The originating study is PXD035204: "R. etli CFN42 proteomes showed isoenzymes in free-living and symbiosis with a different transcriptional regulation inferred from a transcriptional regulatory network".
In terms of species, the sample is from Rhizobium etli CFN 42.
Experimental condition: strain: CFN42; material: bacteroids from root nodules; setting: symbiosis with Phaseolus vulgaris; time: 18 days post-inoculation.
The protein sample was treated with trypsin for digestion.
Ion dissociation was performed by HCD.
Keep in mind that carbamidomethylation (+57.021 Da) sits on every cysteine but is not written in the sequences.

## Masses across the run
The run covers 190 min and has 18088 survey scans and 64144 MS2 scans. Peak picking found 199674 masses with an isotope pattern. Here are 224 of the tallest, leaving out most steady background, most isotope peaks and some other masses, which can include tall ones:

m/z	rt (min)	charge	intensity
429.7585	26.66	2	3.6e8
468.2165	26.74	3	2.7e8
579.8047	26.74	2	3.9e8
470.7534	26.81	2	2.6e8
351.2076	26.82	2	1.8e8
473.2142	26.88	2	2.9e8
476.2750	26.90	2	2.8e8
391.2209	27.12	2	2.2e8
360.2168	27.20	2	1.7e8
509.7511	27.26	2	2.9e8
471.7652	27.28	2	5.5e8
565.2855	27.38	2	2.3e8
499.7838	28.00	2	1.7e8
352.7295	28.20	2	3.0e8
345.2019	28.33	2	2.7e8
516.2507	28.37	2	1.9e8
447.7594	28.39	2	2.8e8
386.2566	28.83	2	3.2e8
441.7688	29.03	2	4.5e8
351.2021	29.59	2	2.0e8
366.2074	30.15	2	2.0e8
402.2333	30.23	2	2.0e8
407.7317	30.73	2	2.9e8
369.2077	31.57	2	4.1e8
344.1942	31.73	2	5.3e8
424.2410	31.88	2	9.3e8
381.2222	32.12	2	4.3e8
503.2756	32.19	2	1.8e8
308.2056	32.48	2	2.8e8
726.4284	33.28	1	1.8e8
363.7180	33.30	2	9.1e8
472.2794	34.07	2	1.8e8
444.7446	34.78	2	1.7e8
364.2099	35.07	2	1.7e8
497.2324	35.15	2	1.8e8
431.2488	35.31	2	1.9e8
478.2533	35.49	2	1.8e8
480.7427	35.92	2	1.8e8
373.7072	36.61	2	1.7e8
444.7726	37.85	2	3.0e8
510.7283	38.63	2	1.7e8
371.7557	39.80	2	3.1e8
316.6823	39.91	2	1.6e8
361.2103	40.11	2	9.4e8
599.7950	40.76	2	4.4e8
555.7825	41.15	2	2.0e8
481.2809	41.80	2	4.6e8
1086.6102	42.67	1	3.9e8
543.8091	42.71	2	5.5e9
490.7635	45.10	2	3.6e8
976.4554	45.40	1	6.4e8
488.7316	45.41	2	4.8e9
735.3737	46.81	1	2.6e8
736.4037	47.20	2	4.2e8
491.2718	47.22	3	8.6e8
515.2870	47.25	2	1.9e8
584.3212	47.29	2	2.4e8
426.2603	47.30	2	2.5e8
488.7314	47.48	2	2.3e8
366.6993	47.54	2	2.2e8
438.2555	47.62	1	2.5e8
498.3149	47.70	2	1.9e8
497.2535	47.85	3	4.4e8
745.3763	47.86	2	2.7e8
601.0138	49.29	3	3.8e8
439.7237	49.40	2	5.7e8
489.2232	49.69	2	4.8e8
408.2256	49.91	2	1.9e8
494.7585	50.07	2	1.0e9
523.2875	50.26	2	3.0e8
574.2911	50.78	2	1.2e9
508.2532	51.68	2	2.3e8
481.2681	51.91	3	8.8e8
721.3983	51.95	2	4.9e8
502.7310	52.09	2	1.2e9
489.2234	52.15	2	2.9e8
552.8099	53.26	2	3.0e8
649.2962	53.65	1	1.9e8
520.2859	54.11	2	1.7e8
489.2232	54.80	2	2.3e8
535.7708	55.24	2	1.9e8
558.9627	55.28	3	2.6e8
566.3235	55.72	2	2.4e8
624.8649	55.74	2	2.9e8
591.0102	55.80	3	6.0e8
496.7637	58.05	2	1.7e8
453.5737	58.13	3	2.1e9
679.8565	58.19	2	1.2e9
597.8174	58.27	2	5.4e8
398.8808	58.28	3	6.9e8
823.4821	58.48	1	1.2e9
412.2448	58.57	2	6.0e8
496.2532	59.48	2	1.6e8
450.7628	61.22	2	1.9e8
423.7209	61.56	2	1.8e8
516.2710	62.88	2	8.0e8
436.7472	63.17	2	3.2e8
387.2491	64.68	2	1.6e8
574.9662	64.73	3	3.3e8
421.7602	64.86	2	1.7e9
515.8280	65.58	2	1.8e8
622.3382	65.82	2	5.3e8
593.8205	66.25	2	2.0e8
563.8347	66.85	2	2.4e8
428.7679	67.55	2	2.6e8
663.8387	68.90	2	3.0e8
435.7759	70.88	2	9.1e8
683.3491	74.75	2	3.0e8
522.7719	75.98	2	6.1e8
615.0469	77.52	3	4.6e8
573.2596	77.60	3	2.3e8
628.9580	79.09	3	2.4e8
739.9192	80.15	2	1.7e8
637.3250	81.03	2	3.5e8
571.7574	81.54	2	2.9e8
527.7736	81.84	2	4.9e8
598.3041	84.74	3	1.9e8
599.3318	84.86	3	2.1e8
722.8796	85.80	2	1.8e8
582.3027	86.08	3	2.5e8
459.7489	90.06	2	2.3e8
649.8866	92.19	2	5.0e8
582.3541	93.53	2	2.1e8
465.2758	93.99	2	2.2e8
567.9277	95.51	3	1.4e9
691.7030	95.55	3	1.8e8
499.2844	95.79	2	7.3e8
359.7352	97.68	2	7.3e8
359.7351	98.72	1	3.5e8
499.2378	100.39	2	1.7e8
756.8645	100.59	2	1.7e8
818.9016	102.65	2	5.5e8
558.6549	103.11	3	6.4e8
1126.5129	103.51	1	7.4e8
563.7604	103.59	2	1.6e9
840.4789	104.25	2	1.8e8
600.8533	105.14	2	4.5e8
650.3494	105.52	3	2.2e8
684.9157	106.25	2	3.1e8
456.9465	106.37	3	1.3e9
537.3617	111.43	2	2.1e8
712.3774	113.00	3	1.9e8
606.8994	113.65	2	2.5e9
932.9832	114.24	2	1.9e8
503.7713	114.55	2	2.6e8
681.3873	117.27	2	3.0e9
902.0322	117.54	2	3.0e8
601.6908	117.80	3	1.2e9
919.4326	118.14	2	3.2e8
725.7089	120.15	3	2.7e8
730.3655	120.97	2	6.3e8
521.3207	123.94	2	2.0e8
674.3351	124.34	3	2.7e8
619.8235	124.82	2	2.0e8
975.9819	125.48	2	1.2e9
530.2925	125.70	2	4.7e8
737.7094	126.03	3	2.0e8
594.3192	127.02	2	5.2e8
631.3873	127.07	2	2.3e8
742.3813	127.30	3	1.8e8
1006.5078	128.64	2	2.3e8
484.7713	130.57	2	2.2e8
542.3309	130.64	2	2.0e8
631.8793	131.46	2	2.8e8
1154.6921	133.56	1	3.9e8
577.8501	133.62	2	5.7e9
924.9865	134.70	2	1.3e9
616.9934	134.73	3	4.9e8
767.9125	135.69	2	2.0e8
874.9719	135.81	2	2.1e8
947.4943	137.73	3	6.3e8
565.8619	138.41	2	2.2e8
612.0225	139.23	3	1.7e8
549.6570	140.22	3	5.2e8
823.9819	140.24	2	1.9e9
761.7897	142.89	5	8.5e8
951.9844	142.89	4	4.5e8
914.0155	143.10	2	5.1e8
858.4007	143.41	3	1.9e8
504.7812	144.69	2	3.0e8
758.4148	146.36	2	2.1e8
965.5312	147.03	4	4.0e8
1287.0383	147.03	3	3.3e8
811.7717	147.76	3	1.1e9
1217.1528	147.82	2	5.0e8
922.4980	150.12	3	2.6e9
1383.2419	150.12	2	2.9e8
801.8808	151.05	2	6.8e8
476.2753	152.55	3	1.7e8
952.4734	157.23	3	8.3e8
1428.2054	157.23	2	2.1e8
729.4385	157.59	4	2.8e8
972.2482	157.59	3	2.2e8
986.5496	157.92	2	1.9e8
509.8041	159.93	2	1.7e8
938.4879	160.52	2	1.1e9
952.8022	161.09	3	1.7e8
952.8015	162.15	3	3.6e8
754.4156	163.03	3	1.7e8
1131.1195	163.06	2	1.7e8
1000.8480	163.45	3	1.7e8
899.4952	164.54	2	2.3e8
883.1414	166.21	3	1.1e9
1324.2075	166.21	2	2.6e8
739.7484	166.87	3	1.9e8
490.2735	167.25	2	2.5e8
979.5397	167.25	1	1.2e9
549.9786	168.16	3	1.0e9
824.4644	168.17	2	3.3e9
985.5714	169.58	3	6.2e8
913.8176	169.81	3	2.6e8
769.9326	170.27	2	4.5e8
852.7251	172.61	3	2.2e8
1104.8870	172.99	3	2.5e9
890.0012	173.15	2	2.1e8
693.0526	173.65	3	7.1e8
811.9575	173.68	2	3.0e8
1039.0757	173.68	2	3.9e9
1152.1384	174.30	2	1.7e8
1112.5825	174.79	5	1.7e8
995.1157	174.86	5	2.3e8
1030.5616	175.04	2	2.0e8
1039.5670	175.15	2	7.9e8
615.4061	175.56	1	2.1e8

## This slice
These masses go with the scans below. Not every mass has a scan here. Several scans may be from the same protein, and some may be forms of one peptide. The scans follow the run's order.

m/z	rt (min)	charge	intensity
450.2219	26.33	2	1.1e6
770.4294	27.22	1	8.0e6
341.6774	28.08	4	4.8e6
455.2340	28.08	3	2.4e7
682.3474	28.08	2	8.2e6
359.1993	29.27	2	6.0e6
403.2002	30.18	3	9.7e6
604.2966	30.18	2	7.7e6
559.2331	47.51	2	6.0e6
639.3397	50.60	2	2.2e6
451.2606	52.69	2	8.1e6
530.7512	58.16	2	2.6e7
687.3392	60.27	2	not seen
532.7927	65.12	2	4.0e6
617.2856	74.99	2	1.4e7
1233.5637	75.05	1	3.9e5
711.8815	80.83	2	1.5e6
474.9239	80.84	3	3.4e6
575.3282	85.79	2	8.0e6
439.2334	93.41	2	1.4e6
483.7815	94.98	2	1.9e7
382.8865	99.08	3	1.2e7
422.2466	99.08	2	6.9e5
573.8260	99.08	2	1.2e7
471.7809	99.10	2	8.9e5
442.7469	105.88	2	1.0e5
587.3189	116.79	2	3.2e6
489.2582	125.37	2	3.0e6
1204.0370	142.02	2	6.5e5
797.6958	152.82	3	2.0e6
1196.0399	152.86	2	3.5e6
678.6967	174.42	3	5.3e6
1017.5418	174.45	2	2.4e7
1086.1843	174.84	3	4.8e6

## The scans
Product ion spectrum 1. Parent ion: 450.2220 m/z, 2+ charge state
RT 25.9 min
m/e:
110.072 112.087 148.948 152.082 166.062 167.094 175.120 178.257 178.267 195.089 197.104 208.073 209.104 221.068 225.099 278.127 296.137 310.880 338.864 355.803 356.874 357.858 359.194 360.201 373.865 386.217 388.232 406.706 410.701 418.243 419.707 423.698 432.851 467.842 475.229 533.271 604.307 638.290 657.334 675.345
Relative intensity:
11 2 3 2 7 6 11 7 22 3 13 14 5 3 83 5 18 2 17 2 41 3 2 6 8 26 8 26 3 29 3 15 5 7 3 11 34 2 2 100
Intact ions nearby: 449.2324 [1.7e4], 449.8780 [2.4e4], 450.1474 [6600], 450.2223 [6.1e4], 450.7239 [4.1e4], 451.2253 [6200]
Putative IDs:
  SHAADGVSR | almost certain, 99%
Ions assigned: 110.07 [immonium H], 112.09 [immonium R-NH3], 175.12 [y1], 197.10 [a2], 209.10 [int HA], 225.10 [b2], 278.13 [b3-H2O], 296.14 [b3], 406.71 [y8²⁺], 418.24 [y4], 533.27 [y5], 604.31 [y6], 638.29 [b7], 657.33 [y7-H2O], 675.35 [y7]

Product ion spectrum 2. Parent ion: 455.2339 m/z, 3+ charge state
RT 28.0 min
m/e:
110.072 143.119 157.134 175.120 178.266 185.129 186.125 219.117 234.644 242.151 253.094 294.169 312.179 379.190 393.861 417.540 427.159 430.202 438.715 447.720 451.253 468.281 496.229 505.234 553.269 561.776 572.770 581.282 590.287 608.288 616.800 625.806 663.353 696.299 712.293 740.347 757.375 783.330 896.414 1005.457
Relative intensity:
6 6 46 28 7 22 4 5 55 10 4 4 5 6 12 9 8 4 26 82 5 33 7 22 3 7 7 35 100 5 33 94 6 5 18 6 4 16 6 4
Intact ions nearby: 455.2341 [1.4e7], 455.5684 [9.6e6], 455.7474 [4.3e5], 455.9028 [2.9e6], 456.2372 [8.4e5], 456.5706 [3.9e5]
Putative IDs:
  LAGLDHSSDHRR | almost certain, 99%
Ions assigned: 110.07 [immonium H], 157.13 [a2], 175.12 [y1], 185.13 [b2], 234.64 [y3²⁺], 242.15 [b3], 253.09 [int DH], 294.17 [int HR], 379.19 [y6²⁺], 393.86 [y10³⁺], 417.54 [y11³⁺], 427.16 [int DHSS], 438.72 [y7-H2O²⁺], 447.72 [y7²⁺], 451.25 [y3-NH3], 468.28 [y3], 496.23 [y8-H2O²⁺], 505.23 [y8²⁺], 561.78 [y9²⁺], 581.28 [y10-H2O²⁺], 590.29 [y10²⁺], 616.80 [y11-H2O²⁺], 625.81 [y11²⁺], 740.35 [y6-NH3], 757.38 [y6], 896.41 [b9]

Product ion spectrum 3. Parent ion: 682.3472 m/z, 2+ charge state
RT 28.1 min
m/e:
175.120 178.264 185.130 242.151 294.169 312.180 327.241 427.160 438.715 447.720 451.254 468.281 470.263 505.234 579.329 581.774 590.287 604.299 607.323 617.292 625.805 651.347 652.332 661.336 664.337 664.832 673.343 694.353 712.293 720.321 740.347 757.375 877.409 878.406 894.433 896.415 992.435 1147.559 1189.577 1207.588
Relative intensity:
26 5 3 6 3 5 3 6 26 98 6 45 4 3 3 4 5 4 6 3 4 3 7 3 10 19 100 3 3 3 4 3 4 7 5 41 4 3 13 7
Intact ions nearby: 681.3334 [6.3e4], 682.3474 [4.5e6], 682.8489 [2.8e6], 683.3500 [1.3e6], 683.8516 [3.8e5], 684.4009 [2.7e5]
The same neutral mass as scan 2, at another charge and at about the same time. Recurring here: that scan's b9, y1, y3, y6, y7²⁺, y8²⁺, y10²⁺ and y11²⁺.
Putative IDs:
  LAGLDHSSDHRR | almost certain, 99%
Ions assigned: 175.12 [y1], 185.13 [b2], 242.15 [b3], 294.17 [int HR], 427.16 [int DHSS], 438.72 [y7-H2O²⁺], 447.72 [y7²⁺], 451.25 [y3-NH3], 468.28 [y3], 470.26 [b5], 505.23 [y8²⁺], 579.33 [a6], 581.77 [y10-NH3²⁺], 590.29 [y10²⁺], 607.32 [b6], 617.29 [y11-NH3²⁺], 625.81 [y11²⁺], 652.33 [y5-H2O], 673.34 [precursor-H2O²⁺], 694.35 [b7], 740.35 [y6-NH3], 757.38 [y6], 877.41 [y7-NH3], 878.41 [b9-H2O], 894.43 [y7], 896.42 [b9], 992.44 [y8-NH3], 1189.58 [b11]

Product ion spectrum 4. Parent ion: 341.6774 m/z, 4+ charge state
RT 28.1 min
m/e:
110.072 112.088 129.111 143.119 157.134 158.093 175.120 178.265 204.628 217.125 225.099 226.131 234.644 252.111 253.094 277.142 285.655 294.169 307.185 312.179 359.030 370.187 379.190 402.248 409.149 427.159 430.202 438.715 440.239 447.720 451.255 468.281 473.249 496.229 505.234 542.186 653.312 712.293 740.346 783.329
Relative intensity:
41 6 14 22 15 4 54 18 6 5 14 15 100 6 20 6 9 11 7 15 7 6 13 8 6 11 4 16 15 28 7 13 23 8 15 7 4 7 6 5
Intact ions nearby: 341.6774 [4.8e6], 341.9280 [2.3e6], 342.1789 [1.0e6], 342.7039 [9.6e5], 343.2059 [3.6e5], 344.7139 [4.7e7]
The same neutral mass as scan 2, at another charge and at about the same time. Recurring here: scan 2's y1, y3, y3²⁺, y6²⁺, y7²⁺ and y8²⁺.
Putative IDs:
  LAGLDHSSDHRR | highly likely, 90%
Ions assigned: 110.07 [immonium H], 112.09 [immonium R-NH3], 157.13 [a2], 158.09 [y1-NH3], 175.12 [y1], 225.10 [int HS], 226.13 [y3-NH3²⁺], 234.64 [y3²⁺], 253.09 [int DH], 294.17 [int HR], 370.19 [y6-H2O²⁺], 379.19 [y6²⁺], 427.16 [int DHSS], 438.72 [y7-H2O²⁺], 447.72 [y7²⁺], 451.26 [y3-NH3], 468.28 [y3], 496.23 [y8-H2O²⁺], 505.23 [y8²⁺], 653.31 [y5-NH3], 740.35 [y6-NH3]

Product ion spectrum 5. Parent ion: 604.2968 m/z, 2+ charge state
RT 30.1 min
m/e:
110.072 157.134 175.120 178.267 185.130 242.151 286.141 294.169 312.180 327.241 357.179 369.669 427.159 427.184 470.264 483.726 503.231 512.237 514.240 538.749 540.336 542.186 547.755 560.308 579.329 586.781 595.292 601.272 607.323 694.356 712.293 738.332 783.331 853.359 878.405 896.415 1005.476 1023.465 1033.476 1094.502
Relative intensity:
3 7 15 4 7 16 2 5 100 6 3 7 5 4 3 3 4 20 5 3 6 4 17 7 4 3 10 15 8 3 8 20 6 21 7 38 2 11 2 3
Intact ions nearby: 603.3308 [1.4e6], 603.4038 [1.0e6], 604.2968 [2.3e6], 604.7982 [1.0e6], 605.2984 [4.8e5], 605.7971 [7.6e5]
Against scan 3, this peptide measures about 156.10 Da lighter. Shared peaks include scan 3's b2, b3, b5, b6, b7, b9 and y1. Shifted by that mass, divided by the ion's charge: scan 3's b11 to 1033.48 (b10 here), y3 to 312.18 (y2 here), y6 to 601.27 (y5 here), y7 to 738.33 (y6 here), y7²⁺ to 369.67 (y6²⁺ here).
Putative IDs:
  LAGLDHSSDHR | almost certain, 99%
Ions assigned: 110.07 [immonium H], 157.13 [a2], 175.12 [y1], 185.13 [b2], 242.15 [b3], 286.14 [int GLD], 294.17 [y2-H2O], 312.18 [y2], 357.18 [int AGLD], 369.67 [y6²⁺], 427.16 [int DHSS], 427.18 [y7²⁺], 470.26 [b5], 483.73 [y8²⁺], 503.23 [y9-H2O²⁺], 512.24 [y9²⁺], 514.24 [y4], 538.75 [y10-H2O²⁺], 547.76 [y10²⁺], 579.33 [a6], 595.29 [precursor-H2O²⁺], 601.27 [y5], 607.32 [b6], 694.36 [b7], 738.33 [y6], 853.36 [y7], 878.41 [b9-H2O], 896.42 [b9], 1005.48 [a10], 1023.47 [y9], 1033.48 [b10], 1094.50 [y10]

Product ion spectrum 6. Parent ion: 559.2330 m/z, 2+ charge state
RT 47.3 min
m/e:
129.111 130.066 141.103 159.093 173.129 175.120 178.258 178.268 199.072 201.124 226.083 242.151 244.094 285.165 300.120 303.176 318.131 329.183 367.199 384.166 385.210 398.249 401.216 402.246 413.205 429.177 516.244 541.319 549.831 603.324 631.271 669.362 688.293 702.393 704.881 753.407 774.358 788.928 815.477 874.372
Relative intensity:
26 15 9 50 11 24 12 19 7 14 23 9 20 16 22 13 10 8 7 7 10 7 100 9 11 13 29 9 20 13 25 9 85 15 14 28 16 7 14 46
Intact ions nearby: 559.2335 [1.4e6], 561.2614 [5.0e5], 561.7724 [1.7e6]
Putative IDs:
  ENWGDDPER | almost certain, 99%
Ions assigned: 159.09 [immonium W], 175.12 [y1], 226.08 [b2-H2O], 244.09 [b2], 401.22 [y3], 429.18 [y7-NH3²⁺], 516.24 [y4], 631.27 [y5], 688.29 [y6], 874.37 [y7]

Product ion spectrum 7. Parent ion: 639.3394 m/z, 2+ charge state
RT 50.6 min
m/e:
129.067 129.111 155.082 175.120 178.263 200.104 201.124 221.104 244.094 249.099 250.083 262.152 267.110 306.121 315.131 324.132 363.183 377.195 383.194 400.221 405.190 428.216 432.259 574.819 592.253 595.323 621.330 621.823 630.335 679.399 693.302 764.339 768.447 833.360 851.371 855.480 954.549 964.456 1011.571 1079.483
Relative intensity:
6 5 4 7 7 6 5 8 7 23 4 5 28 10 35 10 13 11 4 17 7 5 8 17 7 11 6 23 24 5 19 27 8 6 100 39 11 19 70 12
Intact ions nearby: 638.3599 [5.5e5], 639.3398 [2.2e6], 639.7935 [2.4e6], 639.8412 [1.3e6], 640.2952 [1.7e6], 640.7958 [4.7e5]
Putative IDs: unidentified

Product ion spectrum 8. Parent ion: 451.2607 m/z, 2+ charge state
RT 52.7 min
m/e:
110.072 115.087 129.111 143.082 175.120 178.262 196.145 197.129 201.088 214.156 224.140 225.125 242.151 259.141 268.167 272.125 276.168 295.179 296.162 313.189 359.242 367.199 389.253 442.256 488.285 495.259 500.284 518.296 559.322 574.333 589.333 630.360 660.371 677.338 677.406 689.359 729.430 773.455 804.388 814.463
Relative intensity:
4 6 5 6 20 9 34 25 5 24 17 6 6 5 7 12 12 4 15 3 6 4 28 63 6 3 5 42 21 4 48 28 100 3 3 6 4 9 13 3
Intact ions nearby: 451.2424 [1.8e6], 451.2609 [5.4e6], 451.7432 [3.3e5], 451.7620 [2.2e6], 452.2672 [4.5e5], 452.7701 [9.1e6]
Putative IDs:
  QLAAEITR | almost certain, 99%
Ions assigned: 115.09 [int AA-CO], 143.08 [int AA], 175.12 [y1], 201.09 [int AE], 214.16 [a2], 224.14 [b2-H2O], 225.13 [b2-NH3], 242.15 [b2], 259.14 [y2-NH3], 272.13 [int AAE], 276.17 [y2], 295.18 [b3-H2O], 296.16 [b3-NH3], 313.19 [b3], 367.20 [b4-NH3], 389.25 [y3], 442.26 [precursor-H2O²⁺], 495.26 [b5-H2O], 500.28 [y4-H2O], 518.30 [y4], 589.33 [y5], 660.37 [y6], 773.46 [y7]

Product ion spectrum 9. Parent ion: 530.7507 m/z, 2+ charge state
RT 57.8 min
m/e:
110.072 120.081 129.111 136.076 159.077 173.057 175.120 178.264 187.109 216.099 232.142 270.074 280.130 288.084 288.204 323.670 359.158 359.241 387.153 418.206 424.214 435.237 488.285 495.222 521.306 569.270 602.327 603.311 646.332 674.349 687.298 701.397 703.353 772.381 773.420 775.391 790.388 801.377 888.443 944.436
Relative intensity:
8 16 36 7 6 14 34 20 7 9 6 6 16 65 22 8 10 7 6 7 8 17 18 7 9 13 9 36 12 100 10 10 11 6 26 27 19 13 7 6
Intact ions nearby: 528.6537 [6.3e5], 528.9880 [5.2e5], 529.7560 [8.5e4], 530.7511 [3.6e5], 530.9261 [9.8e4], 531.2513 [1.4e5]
Putative IDs:
  DGDVADEAIR | almost certain, 99%
Ions assigned: 173.06 [b2], 175.12 [y1], 270.07 [b3-H2O], 288.08 [b3], 288.20 [y2], 359.16 [a4], 359.24 [y3], 387.15 [b4], 488.29 [y4], 603.31 [y5], 674.35 [y6], 773.42 [y7], 888.44 [y8]

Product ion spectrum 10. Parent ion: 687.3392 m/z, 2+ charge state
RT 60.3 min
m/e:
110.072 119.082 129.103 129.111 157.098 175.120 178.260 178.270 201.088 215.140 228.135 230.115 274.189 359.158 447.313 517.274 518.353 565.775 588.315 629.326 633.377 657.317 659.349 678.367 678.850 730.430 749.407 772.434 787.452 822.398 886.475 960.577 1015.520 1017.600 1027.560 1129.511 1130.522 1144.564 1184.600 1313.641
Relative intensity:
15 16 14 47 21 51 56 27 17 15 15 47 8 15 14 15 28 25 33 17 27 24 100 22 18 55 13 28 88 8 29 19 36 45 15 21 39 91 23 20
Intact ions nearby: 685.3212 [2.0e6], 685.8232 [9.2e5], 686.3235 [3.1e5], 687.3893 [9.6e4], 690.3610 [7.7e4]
Putative IDs:
  TQEENIAAEAAAR | almost certain, 99%
Ions assigned: 175.12 [y1], 230.12 [b2], 359.16 [b3], 517.27 [y5], 588.32 [y6], 659.35 [y7], 772.43 [y8], 886.48 [y9], 1015.52 [y10], 1144.56 [y11]

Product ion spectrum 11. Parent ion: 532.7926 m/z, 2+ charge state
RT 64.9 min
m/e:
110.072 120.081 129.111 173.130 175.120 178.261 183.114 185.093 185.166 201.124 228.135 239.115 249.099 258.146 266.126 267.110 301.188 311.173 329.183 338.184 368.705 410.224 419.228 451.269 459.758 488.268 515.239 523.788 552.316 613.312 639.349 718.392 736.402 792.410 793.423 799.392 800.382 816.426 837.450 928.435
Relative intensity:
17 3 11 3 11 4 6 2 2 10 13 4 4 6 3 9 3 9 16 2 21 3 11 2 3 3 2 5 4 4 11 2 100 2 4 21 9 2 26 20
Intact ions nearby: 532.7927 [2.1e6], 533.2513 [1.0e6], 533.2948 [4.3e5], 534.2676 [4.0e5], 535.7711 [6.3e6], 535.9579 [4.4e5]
Putative IDs:
  AGVTPSTIYR | almost certain, 99%
Ions assigned: 173.13 [int VT-CO], 175.12 [y1], 183.11 [int VT-H2O], 185.09 [int PS], 201.12 [int VT], 228.14 [b3], 258.15 [int GVT], 301.19 [a4], 311.17 [b4-H2O], 329.18 [b4], 338.18 [y2], 368.71 [y6²⁺], 410.22 [y7-H2O²⁺], 419.23 [y7²⁺], 451.27 [y3], 459.76 [y8-H2O²⁺], 488.27 [y9-H2O²⁺], 523.79 [precursor-H2O²⁺], 552.32 [y4], 639.35 [y5], 718.39 [y6-H2O], 736.40 [y6], 837.45 [y7]

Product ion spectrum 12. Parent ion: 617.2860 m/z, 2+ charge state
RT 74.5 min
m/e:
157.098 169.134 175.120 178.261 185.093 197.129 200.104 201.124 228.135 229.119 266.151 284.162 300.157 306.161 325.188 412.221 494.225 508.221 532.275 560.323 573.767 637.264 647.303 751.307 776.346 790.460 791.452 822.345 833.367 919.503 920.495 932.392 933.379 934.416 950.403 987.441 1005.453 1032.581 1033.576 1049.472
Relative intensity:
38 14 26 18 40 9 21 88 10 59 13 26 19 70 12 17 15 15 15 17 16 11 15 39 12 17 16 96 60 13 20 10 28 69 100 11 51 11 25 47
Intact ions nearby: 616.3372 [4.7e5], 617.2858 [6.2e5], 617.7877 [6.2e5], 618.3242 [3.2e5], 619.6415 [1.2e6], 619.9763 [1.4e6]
Putative IDs:
  DLATGEDLEDR | almost certain, 99%
Ions assigned: 175.12 [y1], 201.12 [a2], 229.12 [b2], 300.16 [b3], 494.23 [y9-H2O²⁺], 532.28 [y4], 647.30 [y5], 776.35 [y6], 833.37 [y7], 934.42 [y8], 987.44 [y9-H2O], 1005.45 [y9]

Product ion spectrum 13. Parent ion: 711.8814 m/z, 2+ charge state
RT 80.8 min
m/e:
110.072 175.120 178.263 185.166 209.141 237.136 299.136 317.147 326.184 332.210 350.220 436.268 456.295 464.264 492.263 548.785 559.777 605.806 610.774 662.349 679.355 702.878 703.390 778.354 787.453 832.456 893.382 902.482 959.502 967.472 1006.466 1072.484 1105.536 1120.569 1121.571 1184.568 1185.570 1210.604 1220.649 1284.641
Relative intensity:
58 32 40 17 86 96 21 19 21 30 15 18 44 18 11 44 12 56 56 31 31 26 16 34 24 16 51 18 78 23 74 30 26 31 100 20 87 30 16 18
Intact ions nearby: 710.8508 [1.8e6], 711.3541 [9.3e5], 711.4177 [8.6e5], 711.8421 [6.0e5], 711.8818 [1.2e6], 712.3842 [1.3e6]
Putative IDs:
  VLGGHGDTMVPLAR | almost certain, 99%
Ions assigned: 110.07 [immonium H], 175.12 [y1], 185.17 [a2], 436.27 [a5], 456.30 [y4], 464.26 [b5], 548.79 [y10²⁺], 605.81 [y12²⁺], 662.35 [y13²⁺], 702.88 [precursor-H2O²⁺], 787.45 [y7], 902.48 [y8], 959.50 [y9], 967.47 [b10], 1210.60 [y12]

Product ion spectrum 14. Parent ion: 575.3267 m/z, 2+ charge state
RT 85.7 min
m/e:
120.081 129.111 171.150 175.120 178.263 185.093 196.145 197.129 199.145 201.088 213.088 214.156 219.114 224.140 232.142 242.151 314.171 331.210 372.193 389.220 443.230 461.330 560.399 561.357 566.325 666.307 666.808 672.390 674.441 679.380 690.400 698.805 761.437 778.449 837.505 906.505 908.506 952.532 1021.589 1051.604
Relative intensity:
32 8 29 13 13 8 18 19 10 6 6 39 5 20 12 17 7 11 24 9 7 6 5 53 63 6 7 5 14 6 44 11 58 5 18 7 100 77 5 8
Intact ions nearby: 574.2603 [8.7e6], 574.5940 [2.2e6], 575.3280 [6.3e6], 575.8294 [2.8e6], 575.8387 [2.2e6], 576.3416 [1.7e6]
Putative IDs:
  IEQVIYVER isolated at M+1 | about even, 50%
  LEQRYGARR isolated at M+1 | less likely, 5%
Another sequence also explains some of the peaks.
Ions assigned under the best match: 175.12 [y1], 566.33 [b5-NH3], 679.38 [y5], 778.45 [y6], 906.51 [y7]

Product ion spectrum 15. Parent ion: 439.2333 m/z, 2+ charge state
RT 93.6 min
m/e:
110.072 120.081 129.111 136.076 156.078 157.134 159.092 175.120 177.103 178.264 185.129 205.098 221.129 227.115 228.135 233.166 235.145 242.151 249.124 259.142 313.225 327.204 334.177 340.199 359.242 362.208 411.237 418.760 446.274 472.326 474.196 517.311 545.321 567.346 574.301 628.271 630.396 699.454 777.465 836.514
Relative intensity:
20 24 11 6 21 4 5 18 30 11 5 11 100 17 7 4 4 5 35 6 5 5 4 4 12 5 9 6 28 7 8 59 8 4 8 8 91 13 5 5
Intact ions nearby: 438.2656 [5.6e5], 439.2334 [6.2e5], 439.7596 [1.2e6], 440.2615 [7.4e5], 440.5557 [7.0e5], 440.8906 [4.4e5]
Putative IDs:
  GFVYAIAH | highly likely, 95%
Ions assigned: 110.07 [immonium H], 120.08 [immonium F], 136.08 [immonium Y], 156.08 [y1], 177.10 [a2], 205.10 [b2], 227.12 [y2], 334.18 [int VYA], 340.20 [y3], 411.24 [y4], 574.30 [y5]

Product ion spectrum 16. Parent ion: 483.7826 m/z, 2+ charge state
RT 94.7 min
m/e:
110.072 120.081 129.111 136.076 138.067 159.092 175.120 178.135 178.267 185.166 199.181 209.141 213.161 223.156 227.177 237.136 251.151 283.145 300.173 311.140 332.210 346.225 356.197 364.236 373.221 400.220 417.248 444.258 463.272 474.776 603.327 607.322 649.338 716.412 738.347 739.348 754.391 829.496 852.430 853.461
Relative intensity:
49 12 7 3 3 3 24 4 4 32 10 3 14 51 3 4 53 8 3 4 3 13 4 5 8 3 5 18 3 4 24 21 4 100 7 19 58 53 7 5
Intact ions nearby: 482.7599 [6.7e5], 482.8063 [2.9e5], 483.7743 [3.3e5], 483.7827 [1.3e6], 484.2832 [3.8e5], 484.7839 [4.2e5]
Putative IDs:
  HLLWLER | almost certain, 99%
Ions assigned: 110.07 [immonium H], 159.09 [immonium W], 175.12 [y1], 199.18 [int LL-CO], 223.16 [a2], 227.18 [int LL], 251.15 [b2], 300.17 [int LW], 346.23 [b3-H2O], 364.24 [b3], 400.22 [y3-NH3], 417.25 [y3], 474.78 [precursor-H2O²⁺], 603.33 [y4], 716.41 [y5], 829.50 [y6]

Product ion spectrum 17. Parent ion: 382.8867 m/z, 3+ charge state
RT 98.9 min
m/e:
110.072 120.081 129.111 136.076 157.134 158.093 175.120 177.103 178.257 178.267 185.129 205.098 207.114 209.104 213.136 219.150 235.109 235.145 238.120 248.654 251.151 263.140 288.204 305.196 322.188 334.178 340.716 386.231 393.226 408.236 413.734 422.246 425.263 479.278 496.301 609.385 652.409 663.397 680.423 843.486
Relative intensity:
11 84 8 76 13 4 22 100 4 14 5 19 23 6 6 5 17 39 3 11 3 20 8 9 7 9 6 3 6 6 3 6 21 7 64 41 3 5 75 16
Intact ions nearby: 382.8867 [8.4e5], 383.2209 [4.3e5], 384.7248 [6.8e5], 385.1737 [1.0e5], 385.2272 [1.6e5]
Against scan 15, this peptide measures about 269.19 Da heavier. The peaks in common include scan 15's b2. Shifted by that mass: scan 15's y1 to 425.26 (y3 here), y2 to 496.30 (y4 here), y3 to 609.39 (y5 here), y4 to 680.42 (y6 here), y5 to 843.49 (y7 here).
Putative IDs:
  GFVYAIAHIR | almost certain, 99%
Ions assigned: 110.07 [immonium H], 120.08 [immonium F], 136.08 [immonium Y], 157.13 [int AI-CO], 158.09 [y1-NH3], 175.12 [y1], 177.10 [a2], 185.13 [int AI], 205.10 [b2], 207.11 [int YA-CO], 209.10 [int AH], 213.14 [y3²⁺], 235.11 [int YA], 235.15 [int VY-CO], 248.65 [y4²⁺], 251.15 [int HI], 263.14 [int VY], 288.20 [y2], 305.20 [y5²⁺], 322.19 [int IAH], 334.18 [int VYA], 340.72 [y6²⁺], 393.23 [int AIAH], 408.24 [y3-NH3], 413.73 [y7-NH3²⁺], 422.25 [y7²⁺], 425.26 [y3], 479.28 [y4-NH3], 496.30 [y4], 609.39 [y5], 663.40 [y6-NH3], 680.42 [y6], 843.49 [y7]

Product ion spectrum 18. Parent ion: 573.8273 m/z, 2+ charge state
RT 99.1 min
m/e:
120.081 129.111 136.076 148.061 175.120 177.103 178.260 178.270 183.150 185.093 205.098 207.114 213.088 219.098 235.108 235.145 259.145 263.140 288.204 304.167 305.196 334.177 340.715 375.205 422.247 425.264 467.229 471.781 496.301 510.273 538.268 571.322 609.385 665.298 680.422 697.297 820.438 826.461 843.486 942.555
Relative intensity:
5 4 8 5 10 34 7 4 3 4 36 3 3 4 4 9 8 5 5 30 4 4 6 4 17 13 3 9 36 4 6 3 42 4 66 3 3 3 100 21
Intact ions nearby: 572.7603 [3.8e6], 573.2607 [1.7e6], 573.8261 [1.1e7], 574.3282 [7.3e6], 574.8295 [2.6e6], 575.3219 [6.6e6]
Same neutral mass as scan 17, at another charge and at about the same time. The peaks in common include scan 17's y3, y4, y5, y5²⁺, y6, y6²⁺, y7 and y7²⁺.
Putative IDs:
  GFVYAIAHIR | almost certain, 99%
Ions assigned: 120.08 [immonium F], 136.08 [immonium Y], 175.12 [y1], 177.10 [a2], 205.10 [b2], 207.11 [int YA-CO], 235.11 [int YA], 235.15 [int VY-CO], 263.14 [int VY], 288.20 [y2], 304.17 [b3], 305.20 [y5²⁺], 334.18 [int VYA], 340.72 [y6²⁺], 422.25 [y7²⁺], 425.26 [y3], 467.23 [b4], 471.78 [y8²⁺], 496.30 [y4], 510.27 [a5], 538.27 [b5], 609.39 [y5], 680.42 [y6], 826.46 [y7-NH3], 843.49 [y7], 942.56 [y8]

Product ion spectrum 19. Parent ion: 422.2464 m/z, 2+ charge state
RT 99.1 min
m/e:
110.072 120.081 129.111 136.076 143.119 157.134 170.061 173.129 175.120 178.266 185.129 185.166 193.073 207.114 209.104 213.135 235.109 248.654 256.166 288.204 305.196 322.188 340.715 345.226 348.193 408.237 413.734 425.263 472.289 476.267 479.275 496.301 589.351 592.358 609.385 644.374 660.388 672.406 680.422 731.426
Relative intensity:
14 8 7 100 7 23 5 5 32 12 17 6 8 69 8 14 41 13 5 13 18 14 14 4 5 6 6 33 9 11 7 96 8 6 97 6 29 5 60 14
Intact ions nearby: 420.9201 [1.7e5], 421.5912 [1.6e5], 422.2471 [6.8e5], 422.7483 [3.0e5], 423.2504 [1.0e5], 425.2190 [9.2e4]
Against scan 17, the neutral mass is about 303.16 Da lighter. The two peak together, so the shorter may have broken off the longer in the ion source. Recurring here: that scan's y2, y3, y4, y4²⁺, y5, y5²⁺, y6 and y6²⁺.
Putative IDs:
  YAIAHIR | almost certain, 99%
Ions assigned: 110.07 [immonium H], 136.08 [immonium Y], 157.13 [int AI-CO], 175.12 [y1], 185.13 [int AI], 207.11 [a2], 209.10 [int AH], 235.11 [b2], 248.65 [y4²⁺], 256.17 [int AIA], 288.20 [y2], 305.20 [y5²⁺], 322.19 [int IAH], 340.72 [y6²⁺], 348.19 [b3], 408.24 [y3-NH3], 413.73 [precursor-NH3²⁺], 425.26 [y3], 479.28 [y4-NH3], 496.30 [y4], 592.36 [y5-NH3], 609.39 [y5], 680.42 [y6]

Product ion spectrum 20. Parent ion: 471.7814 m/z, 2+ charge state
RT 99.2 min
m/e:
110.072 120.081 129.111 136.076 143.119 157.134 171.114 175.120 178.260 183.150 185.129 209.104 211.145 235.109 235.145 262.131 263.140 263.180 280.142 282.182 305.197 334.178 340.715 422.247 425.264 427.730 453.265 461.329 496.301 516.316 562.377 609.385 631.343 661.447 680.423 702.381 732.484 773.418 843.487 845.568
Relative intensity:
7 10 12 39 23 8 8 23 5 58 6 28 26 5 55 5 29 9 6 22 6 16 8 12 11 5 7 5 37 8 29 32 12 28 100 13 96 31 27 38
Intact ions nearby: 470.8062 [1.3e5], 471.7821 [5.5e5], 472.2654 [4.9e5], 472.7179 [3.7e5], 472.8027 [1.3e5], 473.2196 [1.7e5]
Compared with scan 19, this peptide measures about 99.07 Da heavier. The two peak together, so the shorter may have broken off the longer in the ion source. Shared peaks include scan 19's y1, y3, y4, y5, y5²⁺, y6 and y6²⁺. Moved by the same mass: that scan's b2 to 334.18 (b3 here).
Putative IDs:
  VYAIAHIR | almost certain, 99%
Ions assigned: 110.07 [immonium H], 136.08 [immonium Y], 157.13 [int AI-CO], 175.12 [y1], 185.13 [int AI], 209.10 [int AH], 235.11 [int YA], 235.15 [a2], 263.14 [b2], 305.20 [y5²⁺], 334.18 [b3], 340.72 [y6²⁺], 422.25 [y7²⁺], 425.26 [y3], 496.30 [y4], 609.39 [y5], 680.42 [y6], 843.49 [y7]

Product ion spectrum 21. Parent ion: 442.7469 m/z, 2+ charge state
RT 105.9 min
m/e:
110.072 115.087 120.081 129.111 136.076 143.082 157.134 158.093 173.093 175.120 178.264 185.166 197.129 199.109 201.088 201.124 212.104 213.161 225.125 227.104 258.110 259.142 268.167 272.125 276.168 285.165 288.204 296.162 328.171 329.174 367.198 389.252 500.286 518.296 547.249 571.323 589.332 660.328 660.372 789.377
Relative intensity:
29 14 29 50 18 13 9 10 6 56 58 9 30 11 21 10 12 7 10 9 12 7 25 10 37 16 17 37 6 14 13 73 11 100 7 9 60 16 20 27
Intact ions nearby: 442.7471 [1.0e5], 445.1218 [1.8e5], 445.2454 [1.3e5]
Compared with scan 8, the neutral mass is about 17.03 Da lighter. Recurring here: scan 8's y1, y2, y3, y4, y5 and y6. Shifted by that mass: that scan's b2 to 225.13, b3 to 296.16.
Putative IDs:
  [Gln->pyro-Glu]-QLAAEITR | almost certain, 99%
Ions assigned: 115.09 [int AA-CO], 143.08 [int AA], 158.09 [y1-NH3], 173.09 [int AE-CO], 175.12 [y1], 197.13 [a2], 201.09 [int AE], 225.13 [b2], 259.14 [y2-NH3], 268.17 [a3], 272.13 [int AAE], 276.17 [y2], 296.16 [b3], 367.20 [b4], 389.25 [y3], 500.29 [y4-H2O], 518.30 [y4], 571.32 [y5-H2O], 589.33 [y5], 660.37 [y6]

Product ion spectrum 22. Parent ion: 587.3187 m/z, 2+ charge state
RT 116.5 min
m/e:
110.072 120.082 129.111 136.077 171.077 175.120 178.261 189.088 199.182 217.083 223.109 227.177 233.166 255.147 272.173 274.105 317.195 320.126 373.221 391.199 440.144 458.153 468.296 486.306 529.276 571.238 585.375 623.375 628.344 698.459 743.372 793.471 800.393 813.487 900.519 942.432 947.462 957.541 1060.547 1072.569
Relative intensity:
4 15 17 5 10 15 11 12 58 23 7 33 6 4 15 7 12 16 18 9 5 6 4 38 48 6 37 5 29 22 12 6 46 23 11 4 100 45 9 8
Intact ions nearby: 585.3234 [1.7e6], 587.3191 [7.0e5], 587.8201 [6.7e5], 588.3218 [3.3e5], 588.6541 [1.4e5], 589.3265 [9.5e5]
Putative IDs:
  ILFGDVPDAAR | almost certain, 99%
Ions assigned: 120.08 [immonium F], 175.12 [y1], 199.18 [a2], 227.18 [b2], 317.20 [y3], 320.13 [int FGD], 529.28 [y5], 628.34 [y6], 743.37 [y7], 800.39 [y8], 947.46 [y9], 1060.55 [y10]

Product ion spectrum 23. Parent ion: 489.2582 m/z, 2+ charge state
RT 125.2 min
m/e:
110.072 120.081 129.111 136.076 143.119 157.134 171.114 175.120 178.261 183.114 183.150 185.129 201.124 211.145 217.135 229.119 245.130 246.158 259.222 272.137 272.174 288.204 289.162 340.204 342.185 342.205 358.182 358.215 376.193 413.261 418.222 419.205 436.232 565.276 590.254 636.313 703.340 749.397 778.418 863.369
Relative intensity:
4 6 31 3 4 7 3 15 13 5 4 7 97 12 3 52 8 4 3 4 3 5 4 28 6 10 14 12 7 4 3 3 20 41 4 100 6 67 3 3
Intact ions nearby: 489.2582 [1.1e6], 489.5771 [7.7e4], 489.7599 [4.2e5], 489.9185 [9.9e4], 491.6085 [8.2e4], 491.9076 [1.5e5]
Putative IDs:
  DLLAEFNR | almost certain, 99%
Ions assigned: 120.08 [immonium F], 157.13 [int LA-CO], 175.12 [y1], 185.13 [int LA], 201.12 [a2], 229.12 [b2], 272.14 [y2-NH3], 289.16 [y2], 342.21 [b3], 418.22 [y3-H2O], 419.21 [y3-NH3], 436.23 [y3], 565.28 [y4], 636.31 [y5], 749.40 [y6]

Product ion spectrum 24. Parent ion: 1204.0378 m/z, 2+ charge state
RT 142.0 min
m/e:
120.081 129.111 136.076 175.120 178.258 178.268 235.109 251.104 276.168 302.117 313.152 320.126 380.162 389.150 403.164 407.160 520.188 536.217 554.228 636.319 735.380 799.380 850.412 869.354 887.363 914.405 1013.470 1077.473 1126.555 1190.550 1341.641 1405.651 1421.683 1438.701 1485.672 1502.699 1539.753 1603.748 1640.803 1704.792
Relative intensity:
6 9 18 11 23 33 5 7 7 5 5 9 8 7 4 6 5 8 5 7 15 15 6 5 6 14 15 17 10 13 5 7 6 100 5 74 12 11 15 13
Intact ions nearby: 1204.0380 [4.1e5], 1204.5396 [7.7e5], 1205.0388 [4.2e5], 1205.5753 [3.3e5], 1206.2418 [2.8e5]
Putative IDs:
  FSYSSMTTPSQLYDYNM[Oxidation]VTR | almost certain, 99%
Ions assigned: 120.08 [immonium F], 136.08 [immonium Y], 175.12 [y1], 235.11 [b2], 251.10 [int SY], 276.17 [y2], 313.15 [int PSQ], 380.16 [b3-H2O], 407.16 [int SSMT], 554.23 [b5-H2O], 636.32 [y5], 735.38 [y6-CH4SO], 799.38 [y6], 850.41 [y7-CH4SO], 887.36 [b8-H2O], 914.41 [y7], 1013.47 [y8-CH4SO], 1077.47 [y8], 1126.56 [y9-CH4SO], 1190.55 [y9], 1341.64 [y11-CH4SO], 1405.65 [y11], 1438.70 [y12-CH4SO], 1485.67 [y12-NH3], 1502.70 [y12], 1539.75 [y13-CH4SO], 1603.75 [y13], 1640.80 [y14-CH4SO], 1704.79 [y14]

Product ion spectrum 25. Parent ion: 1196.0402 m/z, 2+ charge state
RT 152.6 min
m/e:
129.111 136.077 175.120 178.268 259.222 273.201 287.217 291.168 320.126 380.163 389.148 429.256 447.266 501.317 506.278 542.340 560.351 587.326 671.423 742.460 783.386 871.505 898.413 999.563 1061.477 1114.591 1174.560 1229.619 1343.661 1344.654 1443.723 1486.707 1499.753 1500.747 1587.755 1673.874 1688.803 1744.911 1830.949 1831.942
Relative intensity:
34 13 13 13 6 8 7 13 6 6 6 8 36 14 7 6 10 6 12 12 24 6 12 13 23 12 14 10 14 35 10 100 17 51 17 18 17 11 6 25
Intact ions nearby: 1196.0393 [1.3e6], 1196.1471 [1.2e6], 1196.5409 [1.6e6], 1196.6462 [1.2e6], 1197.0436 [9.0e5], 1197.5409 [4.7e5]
Against scan 24, this peptide measures about 16.00 Da lighter. The peaks in common include scan 24's y1. Moved by the same mass: scan 24's y6 to 783.39, y7 to 898.41, y8 to 1061.48, y9 to 1174.56, y12 to 1486.71.
Putative IDs:
  FSYSSMTTPSQLYDYNMVTR | highly likely, 90%
Ions assigned: 136.08 [immonium Y], 175.12 [y1], 380.16 [b3-H2O], 506.28 [y4], 783.39 [y6], 898.41 [y7], 1061.48 [y8], 1174.56 [y9], 1486.71 [y12], 1587.76 [y13], 1688.80 [y14]

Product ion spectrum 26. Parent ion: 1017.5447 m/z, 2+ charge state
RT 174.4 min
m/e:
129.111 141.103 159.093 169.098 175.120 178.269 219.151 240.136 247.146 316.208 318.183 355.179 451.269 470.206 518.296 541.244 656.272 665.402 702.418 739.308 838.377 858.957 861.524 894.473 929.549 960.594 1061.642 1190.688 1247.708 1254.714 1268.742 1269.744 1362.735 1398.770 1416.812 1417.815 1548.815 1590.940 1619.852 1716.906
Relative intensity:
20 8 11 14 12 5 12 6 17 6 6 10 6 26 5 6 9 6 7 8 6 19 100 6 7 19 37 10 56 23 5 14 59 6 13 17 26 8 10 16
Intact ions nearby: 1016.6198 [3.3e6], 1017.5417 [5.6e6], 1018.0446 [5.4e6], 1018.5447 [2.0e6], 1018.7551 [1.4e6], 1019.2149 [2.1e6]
Putative IDs:
  VFAPAWDGETVPVTLLYR | almost certain, 99%
Ions assigned: 141.10 [int AP-CO], 159.09 [immonium W], 169.10 [int AP], 175.12 [y1], 219.15 [a2], 240.14 [int APA], 247.15 [b2], 318.18 [b3], 355.18 [int PAW], 451.27 [y3], 470.21 [int PAWD], 656.27 [int PAWDGE], 665.40 [y5], 858.96 [y15²⁺], 861.52 [y7], 894.47 [y16²⁺], 960.59 [y8], 1061.64 [y9], 1190.69 [y10], 1247.71 [y11], 1362.74 [y12], 1548.82 [y13], 1619.85 [y14], 1716.91 [y15]

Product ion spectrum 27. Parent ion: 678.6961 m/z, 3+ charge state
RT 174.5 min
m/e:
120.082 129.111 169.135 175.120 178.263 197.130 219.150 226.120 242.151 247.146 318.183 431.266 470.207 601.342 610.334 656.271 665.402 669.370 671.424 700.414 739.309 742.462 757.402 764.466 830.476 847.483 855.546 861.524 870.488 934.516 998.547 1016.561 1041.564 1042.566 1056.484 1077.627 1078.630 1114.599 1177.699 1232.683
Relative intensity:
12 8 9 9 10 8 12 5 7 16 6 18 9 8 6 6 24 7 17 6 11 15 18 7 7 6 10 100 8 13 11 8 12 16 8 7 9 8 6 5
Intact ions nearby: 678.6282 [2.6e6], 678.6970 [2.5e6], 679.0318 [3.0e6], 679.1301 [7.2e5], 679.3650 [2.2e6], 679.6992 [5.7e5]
Same neutral mass as scan 26, at another charge and at about the same time. Shared peaks include scan 26's b2, b3, y1, y5 and y7.
Putative IDs:
  VFAPAWDGETVPVTLLYR | highly likely, 90%
Ions assigned: 120.08 [immonium F], 169.14 [int VP-CO], 175.12 [y1], 197.13 [int VP], 219.15 [a2], 247.15 [b2], 318.18 [b3], 431.27 [y7²⁺], 470.21 [int PAWD], 656.27 [int PAWDGE], 665.40 [y5], 764.47 [y6], 861.52 [y7], 1056.48 [b10-H2O]

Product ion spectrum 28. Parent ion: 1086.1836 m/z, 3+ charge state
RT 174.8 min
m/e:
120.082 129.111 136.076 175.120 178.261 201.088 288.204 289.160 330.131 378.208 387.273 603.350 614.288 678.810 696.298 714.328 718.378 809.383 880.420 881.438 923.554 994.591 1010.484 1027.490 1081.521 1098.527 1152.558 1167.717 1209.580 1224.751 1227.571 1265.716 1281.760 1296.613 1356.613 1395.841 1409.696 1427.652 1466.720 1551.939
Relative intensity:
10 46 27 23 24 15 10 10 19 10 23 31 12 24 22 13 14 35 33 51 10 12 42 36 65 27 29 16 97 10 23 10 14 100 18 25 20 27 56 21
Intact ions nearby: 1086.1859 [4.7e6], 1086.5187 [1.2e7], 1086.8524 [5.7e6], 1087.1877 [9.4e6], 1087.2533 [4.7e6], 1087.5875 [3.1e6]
Putative IDs:
  ATGEEHAIAFAEEAYSLGLSGAAEYDTDVIR | almost certain, 99%
Ions assigned: 120.08 [immonium F], 136.08 [immonium Y], 175.12 [y1], 201.09 [int AE], 288.20 [y2], 330.13 [int AEE], 387.27 [y3], 603.35 [y5], 614.29 [b12²⁺], 678.81 [b13²⁺], 696.30 [b7], 714.33 [b14²⁺], 718.38 [y6], 809.38 [b8], 880.42 [b9], 881.44 [y7], 1010.48 [y8], 1027.49 [b10], 1081.52 [y9], 1098.53 [b11], 1152.56 [y10], 1209.58 [y11], 1227.57 [b12], 1296.61 [y12], 1356.61 [b13], 1409.70 [y13], 1427.65 [b14], 1466.72 [y14]

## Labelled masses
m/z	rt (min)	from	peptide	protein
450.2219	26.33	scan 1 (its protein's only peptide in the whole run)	SHAADGVSR	Hypothetical conserved protein (Q2KAJ6) (rests on one peptide)
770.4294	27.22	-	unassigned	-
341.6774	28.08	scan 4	LAGLDHSSDHRR	ptrB
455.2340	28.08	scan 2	LAGLDHSSDHRR	ptrB
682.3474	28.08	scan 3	LAGLDHSSDHRR	ptrB
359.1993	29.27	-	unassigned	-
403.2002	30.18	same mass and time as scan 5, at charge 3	LAGLDHSSDHR	ptrB
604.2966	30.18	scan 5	LAGLDHSSDHR	ptrB
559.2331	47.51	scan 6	ENWGDDPER	era
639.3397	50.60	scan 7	unassigned	-
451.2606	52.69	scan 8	QLAAEITR	era
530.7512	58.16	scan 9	DGDVADEAIR	ptrB
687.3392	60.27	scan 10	TQEENIAAEAAAR	era
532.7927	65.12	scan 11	AGVTPSTIYR	Probable transcriptional regulator protein, TetR family (Q2KCQ3)
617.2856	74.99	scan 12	DLATGEDLEDR	ptrB
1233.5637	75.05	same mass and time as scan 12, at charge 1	DLATGEDLEDR	ptrB
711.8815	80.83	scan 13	VLGGHGDTMVPLAR	mdh
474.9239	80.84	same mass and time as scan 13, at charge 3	VLGGHGDTMVPLAR	mdh
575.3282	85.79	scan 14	IEQVIYVER isolated at M+1 (uncertain)	era, if the peptide is right
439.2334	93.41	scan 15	GFVYAIAH	ptrB
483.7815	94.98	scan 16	HLLWLER	ptrB
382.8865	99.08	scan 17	GFVYAIAHIR	ptrB
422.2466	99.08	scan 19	YAIAHIR	ptrB
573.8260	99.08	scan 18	GFVYAIAHIR	ptrB
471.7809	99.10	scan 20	VYAIAHIR	ptrB
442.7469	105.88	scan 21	[Gln->pyro-Glu]-QLAAEITR	era
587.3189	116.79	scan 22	ILFGDVPDAAR	Probable transcriptional regulator protein, TetR family (Q2KCQ3)
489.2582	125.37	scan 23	DLLAEFNR	Probable transcriptional regulator protein, TetR family (Q2KCQ3)
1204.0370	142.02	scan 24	FSYSSMTTPSQLYDYNM[Oxidation]VTR	ptrB
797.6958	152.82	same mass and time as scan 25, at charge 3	FSYSSMTTPSQLYDYNMVTR	ptrB
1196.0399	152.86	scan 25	FSYSSMTTPSQLYDYNMVTR	ptrB
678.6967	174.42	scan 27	VFAPAWDGETVPVTLLYR	ptrB
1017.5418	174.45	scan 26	VFAPAWDGETVPVTLLYR	ptrB
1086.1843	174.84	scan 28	ATGEEHAIAFAEEAYSLGLSGAAEYDTDVIR	ptrB

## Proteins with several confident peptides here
- Scans 2, 3, 4, 5, 9, 12, 15, 16, 17, 18, 19, 20, 24, 25, 26, 27 and 28: 12 peptides of Protease II protein (ptrB, Q2KAV5). These scans cover residues 121-130, 148-159, 178-188, 348-354, 367-417, 441-458 and 496-505 of its 702 residues.
- Scans 6, 8, 10 and 21: 3 peptides of GTPase Era (era, Q2KAE2). These scans cover residues 2-14, 204-211 and 295-303 of its 313 residues. Scan 14 may belong here too.
- Scans 11, 22 and 23: 3 peptides of Probable transcriptional regulator protein, TetR family (RHE_CH00565, Q2KCQ3). These scans cover residues 45-52, 64-73 and 181-191 of its 204 residues.